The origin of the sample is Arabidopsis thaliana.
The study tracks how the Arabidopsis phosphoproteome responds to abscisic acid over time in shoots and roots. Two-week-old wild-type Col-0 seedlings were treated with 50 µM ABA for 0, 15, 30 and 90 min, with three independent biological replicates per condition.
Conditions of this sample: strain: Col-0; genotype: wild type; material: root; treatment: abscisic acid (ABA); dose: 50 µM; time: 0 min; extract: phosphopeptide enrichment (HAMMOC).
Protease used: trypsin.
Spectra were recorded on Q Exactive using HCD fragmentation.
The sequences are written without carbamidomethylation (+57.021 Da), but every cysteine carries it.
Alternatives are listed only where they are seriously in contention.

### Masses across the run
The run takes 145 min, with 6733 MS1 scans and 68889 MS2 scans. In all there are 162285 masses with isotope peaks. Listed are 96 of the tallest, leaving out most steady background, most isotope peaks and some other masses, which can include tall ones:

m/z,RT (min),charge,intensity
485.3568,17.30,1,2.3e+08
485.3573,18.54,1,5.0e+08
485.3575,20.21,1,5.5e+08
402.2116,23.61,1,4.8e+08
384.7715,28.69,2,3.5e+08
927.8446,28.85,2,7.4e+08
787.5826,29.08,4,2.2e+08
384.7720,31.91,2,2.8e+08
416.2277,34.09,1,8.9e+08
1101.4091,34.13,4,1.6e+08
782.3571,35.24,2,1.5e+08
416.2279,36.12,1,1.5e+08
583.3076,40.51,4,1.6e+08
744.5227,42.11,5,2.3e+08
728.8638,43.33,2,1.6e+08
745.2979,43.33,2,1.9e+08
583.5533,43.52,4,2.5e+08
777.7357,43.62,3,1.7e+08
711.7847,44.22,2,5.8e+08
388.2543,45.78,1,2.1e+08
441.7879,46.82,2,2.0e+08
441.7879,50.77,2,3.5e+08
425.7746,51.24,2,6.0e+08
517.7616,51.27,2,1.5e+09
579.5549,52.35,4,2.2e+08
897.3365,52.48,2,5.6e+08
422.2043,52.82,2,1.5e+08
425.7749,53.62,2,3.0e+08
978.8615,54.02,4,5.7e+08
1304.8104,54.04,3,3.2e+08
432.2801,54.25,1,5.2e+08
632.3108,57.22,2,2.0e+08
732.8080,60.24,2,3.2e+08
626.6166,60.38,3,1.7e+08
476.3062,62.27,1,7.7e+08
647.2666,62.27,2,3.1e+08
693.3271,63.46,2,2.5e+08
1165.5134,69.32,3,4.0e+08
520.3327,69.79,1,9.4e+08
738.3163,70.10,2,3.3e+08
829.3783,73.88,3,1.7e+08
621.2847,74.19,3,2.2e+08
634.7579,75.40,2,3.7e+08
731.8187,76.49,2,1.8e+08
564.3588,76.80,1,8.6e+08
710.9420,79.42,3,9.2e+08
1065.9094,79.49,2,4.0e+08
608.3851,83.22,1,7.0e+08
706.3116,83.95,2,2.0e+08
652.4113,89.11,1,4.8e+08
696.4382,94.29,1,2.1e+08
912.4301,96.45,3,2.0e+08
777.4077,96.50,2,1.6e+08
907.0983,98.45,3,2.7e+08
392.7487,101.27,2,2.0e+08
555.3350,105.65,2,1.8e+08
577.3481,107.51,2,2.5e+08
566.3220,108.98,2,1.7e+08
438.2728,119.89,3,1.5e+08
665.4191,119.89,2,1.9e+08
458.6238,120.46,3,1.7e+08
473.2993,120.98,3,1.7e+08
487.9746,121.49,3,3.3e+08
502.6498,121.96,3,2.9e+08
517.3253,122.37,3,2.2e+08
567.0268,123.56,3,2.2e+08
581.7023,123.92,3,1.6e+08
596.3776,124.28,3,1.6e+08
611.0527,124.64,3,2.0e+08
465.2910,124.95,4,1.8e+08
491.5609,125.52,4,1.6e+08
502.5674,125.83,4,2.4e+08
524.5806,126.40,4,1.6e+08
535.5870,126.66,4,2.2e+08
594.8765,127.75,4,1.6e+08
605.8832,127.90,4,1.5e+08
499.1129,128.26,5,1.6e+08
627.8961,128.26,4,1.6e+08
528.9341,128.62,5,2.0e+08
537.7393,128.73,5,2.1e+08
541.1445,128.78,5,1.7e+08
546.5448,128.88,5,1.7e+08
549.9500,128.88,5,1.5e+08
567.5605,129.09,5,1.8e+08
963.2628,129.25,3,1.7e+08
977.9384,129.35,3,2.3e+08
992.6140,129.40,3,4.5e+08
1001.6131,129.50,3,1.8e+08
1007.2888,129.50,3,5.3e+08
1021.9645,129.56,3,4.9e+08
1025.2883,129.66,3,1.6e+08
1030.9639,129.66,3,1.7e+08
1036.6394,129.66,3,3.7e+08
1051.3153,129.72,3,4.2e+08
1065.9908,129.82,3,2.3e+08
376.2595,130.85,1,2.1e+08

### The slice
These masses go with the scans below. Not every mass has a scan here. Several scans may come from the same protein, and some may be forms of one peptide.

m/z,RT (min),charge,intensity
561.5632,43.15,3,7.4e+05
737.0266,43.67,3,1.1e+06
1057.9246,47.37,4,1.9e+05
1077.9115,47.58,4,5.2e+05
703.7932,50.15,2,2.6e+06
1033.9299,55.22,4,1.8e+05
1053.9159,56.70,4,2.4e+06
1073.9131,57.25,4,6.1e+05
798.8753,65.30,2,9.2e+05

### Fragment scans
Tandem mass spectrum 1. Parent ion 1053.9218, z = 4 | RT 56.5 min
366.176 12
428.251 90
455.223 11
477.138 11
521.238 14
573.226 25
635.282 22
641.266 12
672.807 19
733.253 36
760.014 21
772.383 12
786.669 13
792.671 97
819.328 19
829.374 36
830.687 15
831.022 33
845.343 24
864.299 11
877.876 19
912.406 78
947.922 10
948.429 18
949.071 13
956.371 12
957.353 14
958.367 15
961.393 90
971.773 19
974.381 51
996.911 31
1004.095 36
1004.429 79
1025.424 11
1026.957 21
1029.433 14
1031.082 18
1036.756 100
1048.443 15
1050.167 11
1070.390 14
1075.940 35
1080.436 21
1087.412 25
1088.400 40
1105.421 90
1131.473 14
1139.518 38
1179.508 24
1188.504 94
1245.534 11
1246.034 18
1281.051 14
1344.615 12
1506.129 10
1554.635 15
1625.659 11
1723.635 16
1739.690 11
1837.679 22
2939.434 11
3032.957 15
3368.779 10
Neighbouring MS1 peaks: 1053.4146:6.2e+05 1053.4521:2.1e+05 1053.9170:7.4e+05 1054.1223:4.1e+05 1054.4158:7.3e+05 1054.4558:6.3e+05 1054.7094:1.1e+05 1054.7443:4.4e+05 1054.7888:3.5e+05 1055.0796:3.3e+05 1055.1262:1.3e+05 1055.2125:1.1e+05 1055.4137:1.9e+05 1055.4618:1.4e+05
Ranking:
#1 SQNQDSGQEMPS[+79.9663]PDAANPQSAAPS[+79.9663]PTDGDREDQSEPPSK | very likely, 90%
Protein: ATPase family AAA domain-containing protein At1g05910 (At1g05910, F4IAE9)
Peak annotations: {"428.251": "y4", "455.223": "internal PQSAA", "477.138": "internal PS[+79.9663]PD", "573.226": "b5", "635.282": "y11-H2O(2+)", "641.266": "y17(3+)", "672.807": "y12(2+)", "772.383": "y7", "792.671": "y22(3+)", "829.374": "y15(2+)", "830.687": "y23(3+)", "831.022": "y23(3+) iso1", "845.343": "b8", "912.406": "y17-H3PO4(2+)", "947.922": "y18-H3PO4(2+)", "948.429": "y18-H3PO4(2+) iso1", "956.371": "b9-H2O", "957.353": "b9-NH3", "961.393": "y17(2+)", "974.381": "b9", "996.911": "y18(2+)", "1026.957": "y20-H3PO4(2+)", "1029.433": "p-H3PO4(4+)", "1036.756": "y29(3+)", "1075.940": "y20(2+)", "1080.436": "y30(3+)", "1087.412": "b10-H2O", "1088.400": "b10-NH3", "1105.421": "b10", "1131.473": "y21-NH3(2+)", "1139.518": "y22-H3PO4(2+)", "1179.508": "y22-H2O(2+)", "1188.504": "y22(2+)", "1245.534": "y23(2+)", "1246.034": "y23(2+) iso1", "1281.051": "y24(2+)", "1344.615": "y12", "1554.635": "y29(2+)", "1625.659": "b16-H3PO4", "1723.635": "b16", "1739.690": "b17-H3PO4", "1837.679": "b17"}

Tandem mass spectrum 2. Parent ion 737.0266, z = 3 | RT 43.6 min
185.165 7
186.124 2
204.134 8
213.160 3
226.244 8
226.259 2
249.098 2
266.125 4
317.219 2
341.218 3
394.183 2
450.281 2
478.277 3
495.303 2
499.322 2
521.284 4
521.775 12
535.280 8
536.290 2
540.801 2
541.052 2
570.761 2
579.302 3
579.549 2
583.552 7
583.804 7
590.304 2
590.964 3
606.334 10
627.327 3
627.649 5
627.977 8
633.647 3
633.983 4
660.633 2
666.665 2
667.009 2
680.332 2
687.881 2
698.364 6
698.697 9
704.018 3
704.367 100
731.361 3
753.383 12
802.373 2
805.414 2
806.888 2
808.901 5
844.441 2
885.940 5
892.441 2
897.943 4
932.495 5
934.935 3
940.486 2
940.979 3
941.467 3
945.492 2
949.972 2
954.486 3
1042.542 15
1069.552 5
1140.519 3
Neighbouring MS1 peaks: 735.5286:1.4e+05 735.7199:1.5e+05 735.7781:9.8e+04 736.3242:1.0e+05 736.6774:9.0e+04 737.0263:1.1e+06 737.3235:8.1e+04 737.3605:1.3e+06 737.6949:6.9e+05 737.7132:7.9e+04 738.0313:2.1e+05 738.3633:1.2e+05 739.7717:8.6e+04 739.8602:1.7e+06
Ranking:
#1 LVQHQPTQHPTSEELS[+79.9663]IGK | very likely, 95%
Protein: Small COPII coat GTPase SAR1A (SAR1A, O04834) (or a close relative)
Peak annotations: {"185.165": "a2", "186.124": "y2-H2O", "204.134": "y2", "213.160": "b2", "266.125": "internal QH", "317.219": "y3", "341.218": "b3", "394.183": "internal QHQ", "450.281": "a4", "478.277": "b4", "499.322": "y5-H3PO4", "521.775": "y10-H3PO4(2+)", "535.280": "b9(2+)", "570.761": "y10(2+)", "583.804": "b10(2+)", "590.304": "y11-H3PO4(2+)", "606.334": "b5", "704.367": "p-H3PO4(3+)", "753.383": "y14-H3PO4(2+)", "802.373": "y14(2+)", "806.888": "b14(2+)", "844.441": "y8-H3PO4", "885.940": "y16-H3PO4(2+)", "897.943": "b16-H3PO4(2+)", "932.495": "b8", "934.935": "y16(2+)", "945.492": "y9-H3PO4", "949.972": "y17-H3PO4(2+)", "954.486": "b17-H3PO4(2+)", "1042.542": "y10-H3PO4", "1069.552": "b9", "1140.519": "y10"}

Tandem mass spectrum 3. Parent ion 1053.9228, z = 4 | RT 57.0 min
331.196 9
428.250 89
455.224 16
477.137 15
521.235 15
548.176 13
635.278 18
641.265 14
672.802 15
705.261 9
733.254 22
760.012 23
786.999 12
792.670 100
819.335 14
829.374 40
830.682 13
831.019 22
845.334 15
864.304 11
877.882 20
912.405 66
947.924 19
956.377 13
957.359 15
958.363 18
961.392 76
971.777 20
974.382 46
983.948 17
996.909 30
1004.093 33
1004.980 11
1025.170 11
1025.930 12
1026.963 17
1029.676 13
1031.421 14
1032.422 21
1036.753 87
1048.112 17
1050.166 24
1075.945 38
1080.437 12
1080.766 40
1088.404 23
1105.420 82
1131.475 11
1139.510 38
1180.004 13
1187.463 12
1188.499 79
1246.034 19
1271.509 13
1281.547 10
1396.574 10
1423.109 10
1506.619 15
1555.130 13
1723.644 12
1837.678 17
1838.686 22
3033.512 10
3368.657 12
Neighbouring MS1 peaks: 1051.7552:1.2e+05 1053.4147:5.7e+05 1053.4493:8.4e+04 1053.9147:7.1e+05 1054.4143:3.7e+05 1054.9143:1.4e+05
The same precursor as scan 1 and at about the same time. The peaks in common include scan 1's y17(3+), y18(2+), y20(2+), y22(2+), y22(3+), y23(3+), y29(3+) and y30(3+).
Ranking:
#1 SQNQDSGQEMPS[+79.9663]PDAANPQSAAPS[+79.9663]PTDGDREDQSEPPSK | very likely, 85%
Protein: ATPase family AAA domain-containing protein At1g05910 (At1g05910, F4IAE9)
Peak annotations: {"331.196": "y3", "428.250": "y4", "455.224": "internal PQSAA", "477.137": "internal PS[+79.9663]PD", "548.176": "internal PS[+79.9663]PDA", "635.278": "y11-H2O(2+)", "641.265": "y17(3+)", "672.802": "y12(2+)", "792.670": "y22(3+)", "829.374": "y15(2+)", "830.682": "y23(3+)", "831.019": "y23(3+) iso1", "845.334": "b8", "912.405": "y17-H3PO4(2+)", "947.924": "y18-H3PO4(2+)", "956.377": "b9-H2O", "957.359": "b9-NH3", "961.392": "y17(2+)", "974.382": "b9", "996.909": "y18(2+)", "1026.963": "y20-H3PO4(2+)", "1032.422": "y19(2+)", "1036.753": "y29(3+)", "1075.945": "y20(2+)", "1080.437": "y30(3+)", "1080.766": "y30(3+) iso1", "1088.404": "b10-NH3", "1105.420": "b10", "1131.475": "y21-NH3(2+)", "1139.510": "y22-H3PO4(2+)", "1180.004": "y22-NH3(2+)", "1188.499": "y22(2+)", "1271.509": "b12-H3PO4", "1723.644": "b16", "1837.678": "b17", "1838.686": "b17 iso1"}

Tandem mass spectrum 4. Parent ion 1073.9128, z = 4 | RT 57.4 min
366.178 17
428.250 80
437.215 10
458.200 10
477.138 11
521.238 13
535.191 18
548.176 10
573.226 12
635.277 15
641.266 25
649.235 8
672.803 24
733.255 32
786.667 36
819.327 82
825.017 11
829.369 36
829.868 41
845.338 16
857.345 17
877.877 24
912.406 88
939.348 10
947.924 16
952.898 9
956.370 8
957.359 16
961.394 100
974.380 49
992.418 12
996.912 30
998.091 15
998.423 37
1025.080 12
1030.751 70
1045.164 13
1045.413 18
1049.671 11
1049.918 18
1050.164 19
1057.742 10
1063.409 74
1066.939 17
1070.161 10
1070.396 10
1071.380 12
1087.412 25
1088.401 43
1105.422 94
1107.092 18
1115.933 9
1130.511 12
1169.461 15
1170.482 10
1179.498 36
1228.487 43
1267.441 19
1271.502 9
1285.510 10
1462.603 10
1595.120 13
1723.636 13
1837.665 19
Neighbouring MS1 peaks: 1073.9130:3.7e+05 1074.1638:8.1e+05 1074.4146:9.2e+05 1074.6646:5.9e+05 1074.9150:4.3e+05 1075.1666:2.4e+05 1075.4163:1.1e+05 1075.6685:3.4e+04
Against scan 3, this peptide measures about 79.96 Da heavier. Shared peaks include that scan's b16, b17, y4, y12(2+), y15(2+), y17(2+), y17(3+) and y18(2+). Moved by the same mass, divided by the ion's charge: that scan's y20(2+) to 1115.933, y22(2+) to 1228.487, y22(3+) to 819.327, y23(3+) to 857.345, y29(3+) to 1063.409.
Ranking:
#1 SQNQDSGQEMPS[+79.9663]PDAANPQS[+79.9663]AAPS[+79.9663]PTDGDREDQSEPPSK | likely, 80%
Protein: ATPase family AAA domain-containing protein At1g05910 (At1g05910, F4IAE9), if the peptide is right
Peak annotations: {"428.250": "y4", "458.200": "b4", "477.138": "internal PS[+79.9663]PD", "535.191": "internal PQS[+79.9663]AA", "548.176": "internal PS[+79.9663]PDA", "573.226": "b5", "641.266": "y17(3+)", "672.803": "y12(2+)", "819.327": "y22(3+)", "829.369": "y15(2+)", "829.868": "y15(2+) iso1", "845.338": "b8", "857.345": "y23(3+)", "912.406": "y17-H3PO4(2+)", "947.924": "y18-H3PO4(2+)", "956.370": "b9-H2O", "957.359": "b9-NH3", "961.394": "y17(2+)", "974.380": "b9", "996.912": "y18(2+)", "1063.409": "y29(3+)", "1066.939": "y20-H3PO4(2+)", "1087.412": "b10-H2O", "1088.401": "b10-NH3", "1105.422": "b10", "1107.092": "y30(3+)", "1115.933": "y20(2+)", "1179.498": "y22-H3PO4(2+)", "1228.487": "y22(2+)", "1271.502": "b12-H3PO4", "1285.510": "y23(2+)", "1723.636": "b16", "1837.665": "b17"}

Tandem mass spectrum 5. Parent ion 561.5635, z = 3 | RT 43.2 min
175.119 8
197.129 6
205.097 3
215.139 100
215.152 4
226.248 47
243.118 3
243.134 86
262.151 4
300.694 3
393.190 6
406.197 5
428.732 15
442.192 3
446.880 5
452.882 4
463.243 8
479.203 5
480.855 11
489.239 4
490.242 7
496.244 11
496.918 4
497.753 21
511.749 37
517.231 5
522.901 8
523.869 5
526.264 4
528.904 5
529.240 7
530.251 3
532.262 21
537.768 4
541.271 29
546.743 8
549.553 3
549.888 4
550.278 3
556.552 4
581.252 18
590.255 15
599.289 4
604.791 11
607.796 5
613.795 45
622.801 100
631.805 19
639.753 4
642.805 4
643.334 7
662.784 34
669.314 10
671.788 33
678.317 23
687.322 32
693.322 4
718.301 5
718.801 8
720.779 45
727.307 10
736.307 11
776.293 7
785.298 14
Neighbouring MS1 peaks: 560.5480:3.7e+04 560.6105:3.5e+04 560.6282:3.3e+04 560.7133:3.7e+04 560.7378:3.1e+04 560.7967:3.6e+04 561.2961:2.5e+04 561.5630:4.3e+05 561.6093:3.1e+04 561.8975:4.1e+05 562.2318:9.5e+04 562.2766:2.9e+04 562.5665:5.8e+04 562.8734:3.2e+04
Ranking:
#1 LEYSS[+79.9663]S[+79.9663]GRLHMSR | very likely, 95%
Protein: BTB/POZ domain-containing protein At5g48800 (At5g48800, Q9FKB6)
Peak annotations: {"175.119": "y1", "215.139": "a2", "243.134": "b2", "262.151": "y2", "393.190": "y3", "406.197": "b3", "428.732": "y7(2+)", "463.243": "y8-H3PO4(2+)", "480.855": "y11(3+)", "523.869": "y12(3+)", "528.904": "p-H3PO4(3+)", "529.240": "p-H3PO4(3+) iso1", "530.251": "y4", "546.743": "y9-H3PO4(2+)", "590.255": "y10-H3PO4(2+)", "643.334": "y5", "671.788": "y11-H3PO4(2+)", "720.779": "y11(2+)", "736.307": "y12-H3PO4(2+)", "776.293": "y12-H2O(2+)", "785.298": "y12(2+)"}

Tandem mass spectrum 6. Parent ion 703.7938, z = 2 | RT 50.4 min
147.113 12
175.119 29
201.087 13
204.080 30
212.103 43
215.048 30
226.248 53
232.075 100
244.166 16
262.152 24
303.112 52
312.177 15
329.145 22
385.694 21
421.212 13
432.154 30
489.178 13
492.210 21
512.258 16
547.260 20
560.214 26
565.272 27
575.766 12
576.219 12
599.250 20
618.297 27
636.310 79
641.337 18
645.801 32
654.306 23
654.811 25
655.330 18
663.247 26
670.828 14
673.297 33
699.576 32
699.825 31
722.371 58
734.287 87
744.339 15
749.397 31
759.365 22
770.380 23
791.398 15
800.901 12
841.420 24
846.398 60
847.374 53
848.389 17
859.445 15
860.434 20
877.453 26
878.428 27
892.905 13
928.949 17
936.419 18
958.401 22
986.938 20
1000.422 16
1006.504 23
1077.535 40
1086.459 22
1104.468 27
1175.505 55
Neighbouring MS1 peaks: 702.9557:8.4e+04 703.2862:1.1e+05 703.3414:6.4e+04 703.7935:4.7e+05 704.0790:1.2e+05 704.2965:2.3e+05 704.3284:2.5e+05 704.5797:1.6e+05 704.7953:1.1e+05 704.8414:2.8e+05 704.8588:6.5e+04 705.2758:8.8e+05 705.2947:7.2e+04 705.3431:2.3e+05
Ranking:
#1 ACAEQIASS[+79.9663]FSR | likely, 80%
#2 ACAEQIASSFS[+79.9663]R | long shot, 15%
Protein: BTB/POZ domain-containing protein At5g48800 (At5g48800, Q9FKB6)
Peak annotations, assuming the first: {"175.119": "y1", "201.087": "internal AE", "204.080": "a2", "232.075": "b2", "262.152": "y2", "303.112": "b3", "329.145": "internal AEQ", "432.154": "b4", "489.178": "internal CAEQ", "560.214": "b5", "565.272": "y5-H3PO4", "576.219": "y4", "636.310": "y6-H3PO4", "654.811": "p-H3PO4(2+)", "663.247": "y5", "673.297": "b6", "734.287": "y6", "744.339": "b7", "749.397": "y7-H3PO4", "847.374": "y7", "877.453": "y8-H3PO4", "958.401": "y8-NH3", "1006.504": "y9-H3PO4", "1077.535": "y10-H3PO4", "1086.459": "y9-H2O", "1104.468": "y9", "1175.505": "y10"}

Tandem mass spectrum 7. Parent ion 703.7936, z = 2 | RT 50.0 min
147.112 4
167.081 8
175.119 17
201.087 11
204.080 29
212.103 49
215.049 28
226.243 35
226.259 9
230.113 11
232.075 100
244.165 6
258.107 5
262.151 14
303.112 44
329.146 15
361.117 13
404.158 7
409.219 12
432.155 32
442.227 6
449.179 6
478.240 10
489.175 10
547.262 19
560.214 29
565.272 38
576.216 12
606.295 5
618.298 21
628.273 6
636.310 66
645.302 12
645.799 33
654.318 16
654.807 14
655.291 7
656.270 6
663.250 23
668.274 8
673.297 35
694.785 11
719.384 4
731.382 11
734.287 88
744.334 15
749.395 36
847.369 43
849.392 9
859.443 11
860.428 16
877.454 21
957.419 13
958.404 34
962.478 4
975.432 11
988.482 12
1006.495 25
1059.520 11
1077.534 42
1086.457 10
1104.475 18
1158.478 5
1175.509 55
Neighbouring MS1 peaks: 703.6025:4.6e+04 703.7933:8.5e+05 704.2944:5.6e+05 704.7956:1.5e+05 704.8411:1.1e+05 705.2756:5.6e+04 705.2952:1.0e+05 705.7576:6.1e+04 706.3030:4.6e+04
Ranking:
#1 ACAEQIASS[+79.9663]FSR | near certain, 98%
Protein: BTB/POZ domain-containing protein At5g48800 (At5g48800, Q9FKB6)
Peak annotations: {"175.119": "y1", "201.087": "internal AE", "204.080": "a2", "230.113": "internal EQ-CO", "232.075": "b2", "258.107": "internal EQ", "262.151": "y2", "303.112": "b3", "329.146": "internal AEQ", "361.117": "internal CAE", "404.158": "a4", "409.219": "y3", "432.155": "b4", "442.227": "internal AEQI", "478.240": "y4-H3PO4", "489.175": "internal CAEQ", "560.214": "b5", "565.272": "y5-H3PO4", "576.216": "y4", "636.310": "y6-H3PO4", "645.302": "a6", "654.807": "p-H3PO4(2+)", "655.291": "b6-H2O", "656.270": "b6-NH3", "663.250": "y5", "668.274": "y11(2+)", "673.297": "b6", "694.785": "p-H2O(2+)", "734.287": "y6", "744.334": "b7", "749.395": "y7-H3PO4", "847.369": "y7", "877.454": "y8-H3PO4", "957.419": "y8-H2O", "958.404": "y8-NH3", "975.432": "y8", "1006.495": "y9-H3PO4", "1077.534": "y10-H3PO4", "1086.457": "y9-H2O", "1104.475": "y9", "1158.478": "y10-NH3", "1175.509": "y10"}

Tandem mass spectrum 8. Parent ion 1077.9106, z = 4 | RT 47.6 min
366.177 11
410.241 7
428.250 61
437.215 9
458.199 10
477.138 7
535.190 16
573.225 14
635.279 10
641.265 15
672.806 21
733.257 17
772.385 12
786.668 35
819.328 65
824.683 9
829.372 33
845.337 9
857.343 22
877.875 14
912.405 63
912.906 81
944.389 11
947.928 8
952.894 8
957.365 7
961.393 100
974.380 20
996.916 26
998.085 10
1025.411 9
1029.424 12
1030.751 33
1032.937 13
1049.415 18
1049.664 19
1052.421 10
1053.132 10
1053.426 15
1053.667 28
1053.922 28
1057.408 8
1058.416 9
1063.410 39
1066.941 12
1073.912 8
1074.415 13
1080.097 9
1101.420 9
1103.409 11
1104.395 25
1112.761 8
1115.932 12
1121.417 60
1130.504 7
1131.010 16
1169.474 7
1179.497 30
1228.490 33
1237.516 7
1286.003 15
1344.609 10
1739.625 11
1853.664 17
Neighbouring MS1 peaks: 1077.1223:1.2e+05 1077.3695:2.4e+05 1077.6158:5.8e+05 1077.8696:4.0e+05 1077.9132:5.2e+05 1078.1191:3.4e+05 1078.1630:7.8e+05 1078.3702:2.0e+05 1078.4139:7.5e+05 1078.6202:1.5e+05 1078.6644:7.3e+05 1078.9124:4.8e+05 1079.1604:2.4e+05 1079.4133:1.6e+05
Relative to scan 3, the neutral mass is about 95.95 Da heavier. Shared peaks include scan 3's b8, b9, y4, y12(2+), y15(2+), y17(2+), y17(3+) and y18(2+).
Ranking:
#1 SQNQDSGQEM[+15.9949]PS[+79.9663]PDAANPQS[+79.9663]AAPS[+79.9663]PTDGDREDQSEPPSK | likely, 80%
Protein: ATPase family AAA domain-containing protein At1g05910 (At1g05910, F4IAE9), if the peptide is right
Peak annotations: {"410.241": "y4-H2O", "428.250": "y4", "458.199": "b4", "477.138": "internal PS[+79.9663]PD", "535.190": "internal PQS[+79.9663]AA", "573.225": "b5", "641.265": "y17(3+)", "672.806": "y12(2+)", "772.385": "y7", "819.328": "y22(3+)", "829.372": "y15(2+)", "845.337": "b8", "857.343": "y23(3+)", "912.405": "y17-H3PO4(2+)", "912.906": "y17-H3PO4(2+) iso1", "947.928": "y18-H3PO4(2+)", "957.365": "b9-NH3", "961.393": "y17(2+)", "974.380": "b9", "996.916": "y18(2+)", "1053.426": "p-H3PO4(4+)", "1053.667": "p-H3PO4(4+) iso1", "1053.922": "p-H3PO4(4+) iso2", "1063.410": "y29(3+)", "1066.941": "y20-H3PO4(2+)", "1103.409": "b10-H2O", "1104.395": "b10-NH3", "1115.932": "y20(2+)", "1121.417": "b10", "1179.497": "y22-H3PO4(2+)", "1228.490": "y22(2+)", "1344.609": "y12", "1739.625": "b16", "1853.664": "b17"}

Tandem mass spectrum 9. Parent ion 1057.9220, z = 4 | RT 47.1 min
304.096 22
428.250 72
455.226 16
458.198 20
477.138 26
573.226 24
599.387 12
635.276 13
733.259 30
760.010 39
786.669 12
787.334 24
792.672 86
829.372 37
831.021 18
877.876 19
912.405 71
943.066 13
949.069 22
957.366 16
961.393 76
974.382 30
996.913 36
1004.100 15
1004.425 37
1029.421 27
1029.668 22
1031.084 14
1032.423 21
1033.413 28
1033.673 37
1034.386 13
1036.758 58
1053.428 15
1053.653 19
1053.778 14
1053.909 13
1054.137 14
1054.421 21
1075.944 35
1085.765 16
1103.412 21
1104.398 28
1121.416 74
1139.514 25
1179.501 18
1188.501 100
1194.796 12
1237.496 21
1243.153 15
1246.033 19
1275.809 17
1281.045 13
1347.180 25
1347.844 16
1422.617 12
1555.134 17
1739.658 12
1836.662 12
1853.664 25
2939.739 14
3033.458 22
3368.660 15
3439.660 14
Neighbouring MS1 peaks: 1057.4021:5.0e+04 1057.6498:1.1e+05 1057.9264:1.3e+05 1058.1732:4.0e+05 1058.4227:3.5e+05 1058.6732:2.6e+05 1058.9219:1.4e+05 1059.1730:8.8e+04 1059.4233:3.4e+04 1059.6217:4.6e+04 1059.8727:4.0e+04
Relative to scan 3, this peptide measures about 16.00 Da heavier. The peaks in common include that scan's y15(2+), y17(2+), y18(2+), y19(2+), y20(2+), y22(2+), y22(3+) and y29(3+). Shifted by that mass, divided by the ion's charge: scan 3's b10 to 1121.416, b17 to 1853.664, y30(3+) to 1085.765.
Ranking:
#1 SQNQDSGQEM[+15.9949]PS[+79.9663]PDAANPQSAAPS[+79.9663]PTDGDREDQSEPPSK | likely, 80%
#2 SQNQDSGQEM[+15.9949]PS[+79.9663]PDAANPQSAAPSPTDGDREDQS[+79.9663]EPPSK | long shot, 10%
Protein: ATPase family AAA domain-containing protein At1g05910 (At1g05910, F4IAE9)
Peak annotations, assuming the first: {"428.250": "y4", "455.226": "internal PQSAA", "458.198": "b4", "477.138": "internal PS[+79.9663]PD", "573.226": "b5", "792.672": "y22(3+)", "829.372": "y15(2+)", "912.405": "y17-H3PO4(2+)", "961.393": "y17(2+)", "974.382": "b9", "996.913": "y18(2+)", "1032.423": "y19(2+)", "1036.758": "y29(3+)", "1053.653": "p-NH3(4+)", "1053.909": "p-NH3(4+) iso1", "1075.944": "y20(2+)", "1085.765": "y30(3+)", "1103.412": "b10-H2O", "1104.398": "b10-NH3", "1121.416": "b10", "1139.514": "y22-H3PO4(2+)", "1179.501": "y22-H2O(2+)", "1188.501": "y22(2+)", "1281.045": "y24(2+)", "1853.664": "b17"}

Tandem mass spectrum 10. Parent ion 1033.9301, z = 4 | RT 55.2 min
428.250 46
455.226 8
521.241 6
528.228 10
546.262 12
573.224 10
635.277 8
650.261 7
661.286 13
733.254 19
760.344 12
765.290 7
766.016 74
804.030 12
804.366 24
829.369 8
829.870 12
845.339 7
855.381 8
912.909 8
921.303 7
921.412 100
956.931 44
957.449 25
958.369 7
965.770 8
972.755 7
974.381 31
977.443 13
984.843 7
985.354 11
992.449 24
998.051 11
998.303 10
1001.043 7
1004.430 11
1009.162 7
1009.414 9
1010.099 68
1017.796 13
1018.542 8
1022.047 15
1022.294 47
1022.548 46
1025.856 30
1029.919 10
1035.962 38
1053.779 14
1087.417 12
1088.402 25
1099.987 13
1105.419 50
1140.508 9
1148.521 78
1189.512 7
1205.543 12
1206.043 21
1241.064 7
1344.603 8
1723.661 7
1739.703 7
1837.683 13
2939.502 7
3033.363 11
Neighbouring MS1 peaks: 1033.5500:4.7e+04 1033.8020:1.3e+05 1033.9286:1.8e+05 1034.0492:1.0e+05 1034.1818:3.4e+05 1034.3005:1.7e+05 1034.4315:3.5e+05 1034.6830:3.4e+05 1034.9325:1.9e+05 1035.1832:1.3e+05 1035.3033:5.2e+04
Relative to scan 1, the neutral mass is about 79.97 Da lighter. The peaks in common include scan 1's b5, b8, b9, b10, b17, y4, y12 and y15(2+). Shifted by that mass, divided by the ion's charge: that scan's y17(2+) to 921.412, y18(2+) to 956.931, y20(2+) to 1035.962, y22(2+) to 1148.521, y22(3+) to 766.016.
Ranking:
#1 SQNQDSGQEMPS[+79.9663]PDAANPQSAAPSPTDGDREDQSEPPSK | very likely, 90%
Protein: ATPase family AAA domain-containing protein At1g05910 (At1g05910, F4IAE9)
Peak annotations: {"428.250": "y4", "455.226": "internal PQSAA", "573.224": "b5", "766.016": "y22(3+)", "804.030": "y23(3+)", "804.366": "y23(3+) iso1", "829.369": "y15(2+)", "829.870": "y15(2+) iso1", "845.339": "b8", "921.412": "y17(2+)", "956.931": "y18(2+)", "974.381": "b9", "992.449": "y19(2+)", "1010.099": "y29(3+)", "1035.962": "y20(2+)", "1053.779": "y30(3+)", "1087.417": "b10-H2O", "1088.402": "b10-NH3", "1099.987": "y21(2+)", "1105.419": "b10", "1148.521": "y22(2+)", "1205.543": "y23(2+)", "1206.043": "y23(2+) iso1", "1241.064": "y24(2+)", "1344.603": "y12", "1739.703": "b17-H3PO4", "1837.683": "b17"}

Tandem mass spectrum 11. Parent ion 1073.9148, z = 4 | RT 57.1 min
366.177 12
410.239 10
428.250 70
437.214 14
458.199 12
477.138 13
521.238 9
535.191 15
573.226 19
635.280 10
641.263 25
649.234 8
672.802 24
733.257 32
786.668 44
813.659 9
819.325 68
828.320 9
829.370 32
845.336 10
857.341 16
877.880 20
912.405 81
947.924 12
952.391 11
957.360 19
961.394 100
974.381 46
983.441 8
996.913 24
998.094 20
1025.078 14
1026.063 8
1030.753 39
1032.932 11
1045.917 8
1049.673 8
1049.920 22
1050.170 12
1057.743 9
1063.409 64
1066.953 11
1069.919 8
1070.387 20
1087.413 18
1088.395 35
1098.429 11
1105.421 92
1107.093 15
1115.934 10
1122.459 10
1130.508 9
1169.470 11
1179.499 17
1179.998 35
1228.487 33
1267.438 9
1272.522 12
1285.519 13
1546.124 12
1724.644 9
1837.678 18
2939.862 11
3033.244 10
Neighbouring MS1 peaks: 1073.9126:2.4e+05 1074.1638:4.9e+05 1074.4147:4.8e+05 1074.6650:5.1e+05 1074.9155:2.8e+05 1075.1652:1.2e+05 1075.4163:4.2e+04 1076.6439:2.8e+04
Relative to scan 3, this peptide measures about 79.97 Da heavier. Shared peaks include that scan's b10, b17, y4, y12(2+), y15(2+), y17(2+), y17(3+) and y18(2+). Moved by the same mass, divided by the ion's charge: scan 3's y20(2+) to 1115.934, y22(2+) to 1228.487, y22(3+) to 819.325, y23(3+) to 857.341, y29(3+) to 1063.409.
Ranking:
#1 SQNQDSGQEMPS[+79.9663]PDAANPQS[+79.9663]AAPS[+79.9663]PTDGDREDQSEPPSK | likely, 75%
Protein: ATPase family AAA domain-containing protein At1g05910 (At1g05910, F4IAE9), if the peptide is right
Peak annotations: {"410.239": "y4-H2O", "428.250": "y4", "458.199": "b4", "477.138": "internal PS[+79.9663]PD", "535.191": "internal PQS[+79.9663]AA", "573.226": "b5", "641.263": "y17(3+)", "672.802": "y12(2+)", "819.325": "y22(3+)", "828.320": "b8-NH3", "829.370": "y15(2+)", "845.336": "b8", "857.341": "y23(3+)", "912.405": "y17-H3PO4(2+)", "947.924": "y18-H3PO4(2+)", "952.391": "y17-H2O(2+)", "957.360": "b9-NH3", "961.394": "y17(2+)", "974.381": "b9", "983.441": "y19-H3PO4(2+)", "996.913": "y18(2+)", "1063.409": "y29(3+)", "1066.953": "y20-H3PO4(2+)", "1087.413": "b10-H2O", "1088.395": "b10-NH3", "1105.421": "b10", "1107.093": "y30(3+)", "1115.934": "y20(2+)", "1179.499": "y22-H3PO4(2+)", "1179.998": "y22-H3PO4(2+) iso1", "1228.487": "y22(2+)", "1285.519": "y23(2+)", "1724.644": "y31(2+)", "1837.678": "b17"}

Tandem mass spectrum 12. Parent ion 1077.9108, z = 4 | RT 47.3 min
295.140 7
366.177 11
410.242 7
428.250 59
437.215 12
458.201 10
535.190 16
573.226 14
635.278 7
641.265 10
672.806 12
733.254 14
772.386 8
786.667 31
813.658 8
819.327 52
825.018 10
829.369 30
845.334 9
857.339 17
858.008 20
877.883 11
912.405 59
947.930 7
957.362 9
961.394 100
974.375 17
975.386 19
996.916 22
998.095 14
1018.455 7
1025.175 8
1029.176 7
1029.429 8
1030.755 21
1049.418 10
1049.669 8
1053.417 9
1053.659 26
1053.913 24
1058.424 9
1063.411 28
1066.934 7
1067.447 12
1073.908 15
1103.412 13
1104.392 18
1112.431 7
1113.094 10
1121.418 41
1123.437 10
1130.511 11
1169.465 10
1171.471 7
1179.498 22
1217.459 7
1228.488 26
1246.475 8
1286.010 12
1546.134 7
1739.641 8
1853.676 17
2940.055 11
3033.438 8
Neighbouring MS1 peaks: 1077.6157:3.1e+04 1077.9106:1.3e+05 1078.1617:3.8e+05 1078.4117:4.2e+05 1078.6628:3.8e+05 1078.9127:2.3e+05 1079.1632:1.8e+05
Against scan 3, the neutral mass is about 95.95 Da heavier. The peaks in common include scan 3's b8, b9, y4, y12(2+), y15(2+), y17(2+), y17(3+) and y18(2+). Moved by the same mass, divided by the ion's charge: scan 3's y30(3+) to 1112.431.
Ranking:
#1 SQNQDSGQEM[+15.9949]PS[+79.9663]PDAANPQS[+79.9663]AAPS[+79.9663]PTDGDREDQSEPPSK | likely, 80%
Protein: ATPase family AAA domain-containing protein At1g05910 (At1g05910, F4IAE9), if the peptide is right
Peak annotations: {"410.242": "y4-H2O", "428.250": "y4", "458.201": "b4", "535.190": "internal PQS[+79.9663]AA", "573.226": "b5", "641.265": "y17(3+)", "672.806": "y12(2+)", "772.386": "y7", "819.327": "y22(3+)", "829.369": "y15(2+)", "845.334": "b8", "857.339": "y23(3+)", "912.405": "y17-H3PO4(2+)", "947.930": "y18-H3PO4(2+)", "957.362": "b9-NH3", "961.394": "y17(2+)", "974.375": "b9", "975.386": "y27(3+)", "996.916": "y18(2+)", "1053.417": "p-H3PO4(4+)", "1063.411": "y29(3+)", "1066.934": "y20-H3PO4(2+)", "1103.412": "b10-H2O", "1104.392": "b10-NH3", "1112.431": "y30(3+)", "1121.418": "b10", "1179.498": "y22-H3PO4(2+)", "1228.488": "y22(2+)", "1739.641": "b16", "1853.676": "b17"}

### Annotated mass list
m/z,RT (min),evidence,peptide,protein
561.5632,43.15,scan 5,LEYSS[+79.9663]S[+79.9663]GRLHMSR,At5g48800
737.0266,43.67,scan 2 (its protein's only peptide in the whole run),LVQHQPTQHPTSEELS[+79.9663]IGK,SAR1A (or a close relative) (rests on one peptide)
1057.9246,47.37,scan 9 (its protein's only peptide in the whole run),SQNQDSGQEM[+15.9949]PS[+79.9663]PDAANPQSAAPS[+79.9663]PTDGDREDQSEPPSK (site uncertain),At1g05910 (rests on one peptide)
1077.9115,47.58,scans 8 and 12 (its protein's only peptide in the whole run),SQNQDSGQEM[+15.9949]PS[+79.9663]PDAANPQS[+79.9663]AAPS[+79.9663]PTDGDREDQSEPPSK (uncertain),"At1g05910, if the peptide is right (rests on one peptide)"
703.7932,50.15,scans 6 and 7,ACAEQIASS[+79.9663]FSR,At5g48800
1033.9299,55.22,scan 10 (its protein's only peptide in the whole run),SQNQDSGQEMPS[+79.9663]PDAANPQSAAPSPTDGDREDQSEPPSK,At1g05910 (rests on one peptide)
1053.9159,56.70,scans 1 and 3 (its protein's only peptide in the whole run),SQNQDSGQEMPS[+79.9663]PDAANPQSAAPS[+79.9663]PTDGDREDQSEPPSK,At1g05910 (rests on one peptide)
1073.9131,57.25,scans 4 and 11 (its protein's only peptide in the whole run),SQNQDSGQEMPS[+79.9663]PDAANPQS[+79.9663]AAPS[+79.9663]PTDGDREDQSEPPSK (uncertain),"At1g05910, if the peptide is right (rests on one peptide)"
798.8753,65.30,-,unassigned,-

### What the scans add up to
- Scans 5, 6 and 7: 2 peptides of BTB/POZ domain-containing protein At5g48800 (At5g48800, Q9FKB6). These scans cover residues 185-209 of its 614 residues.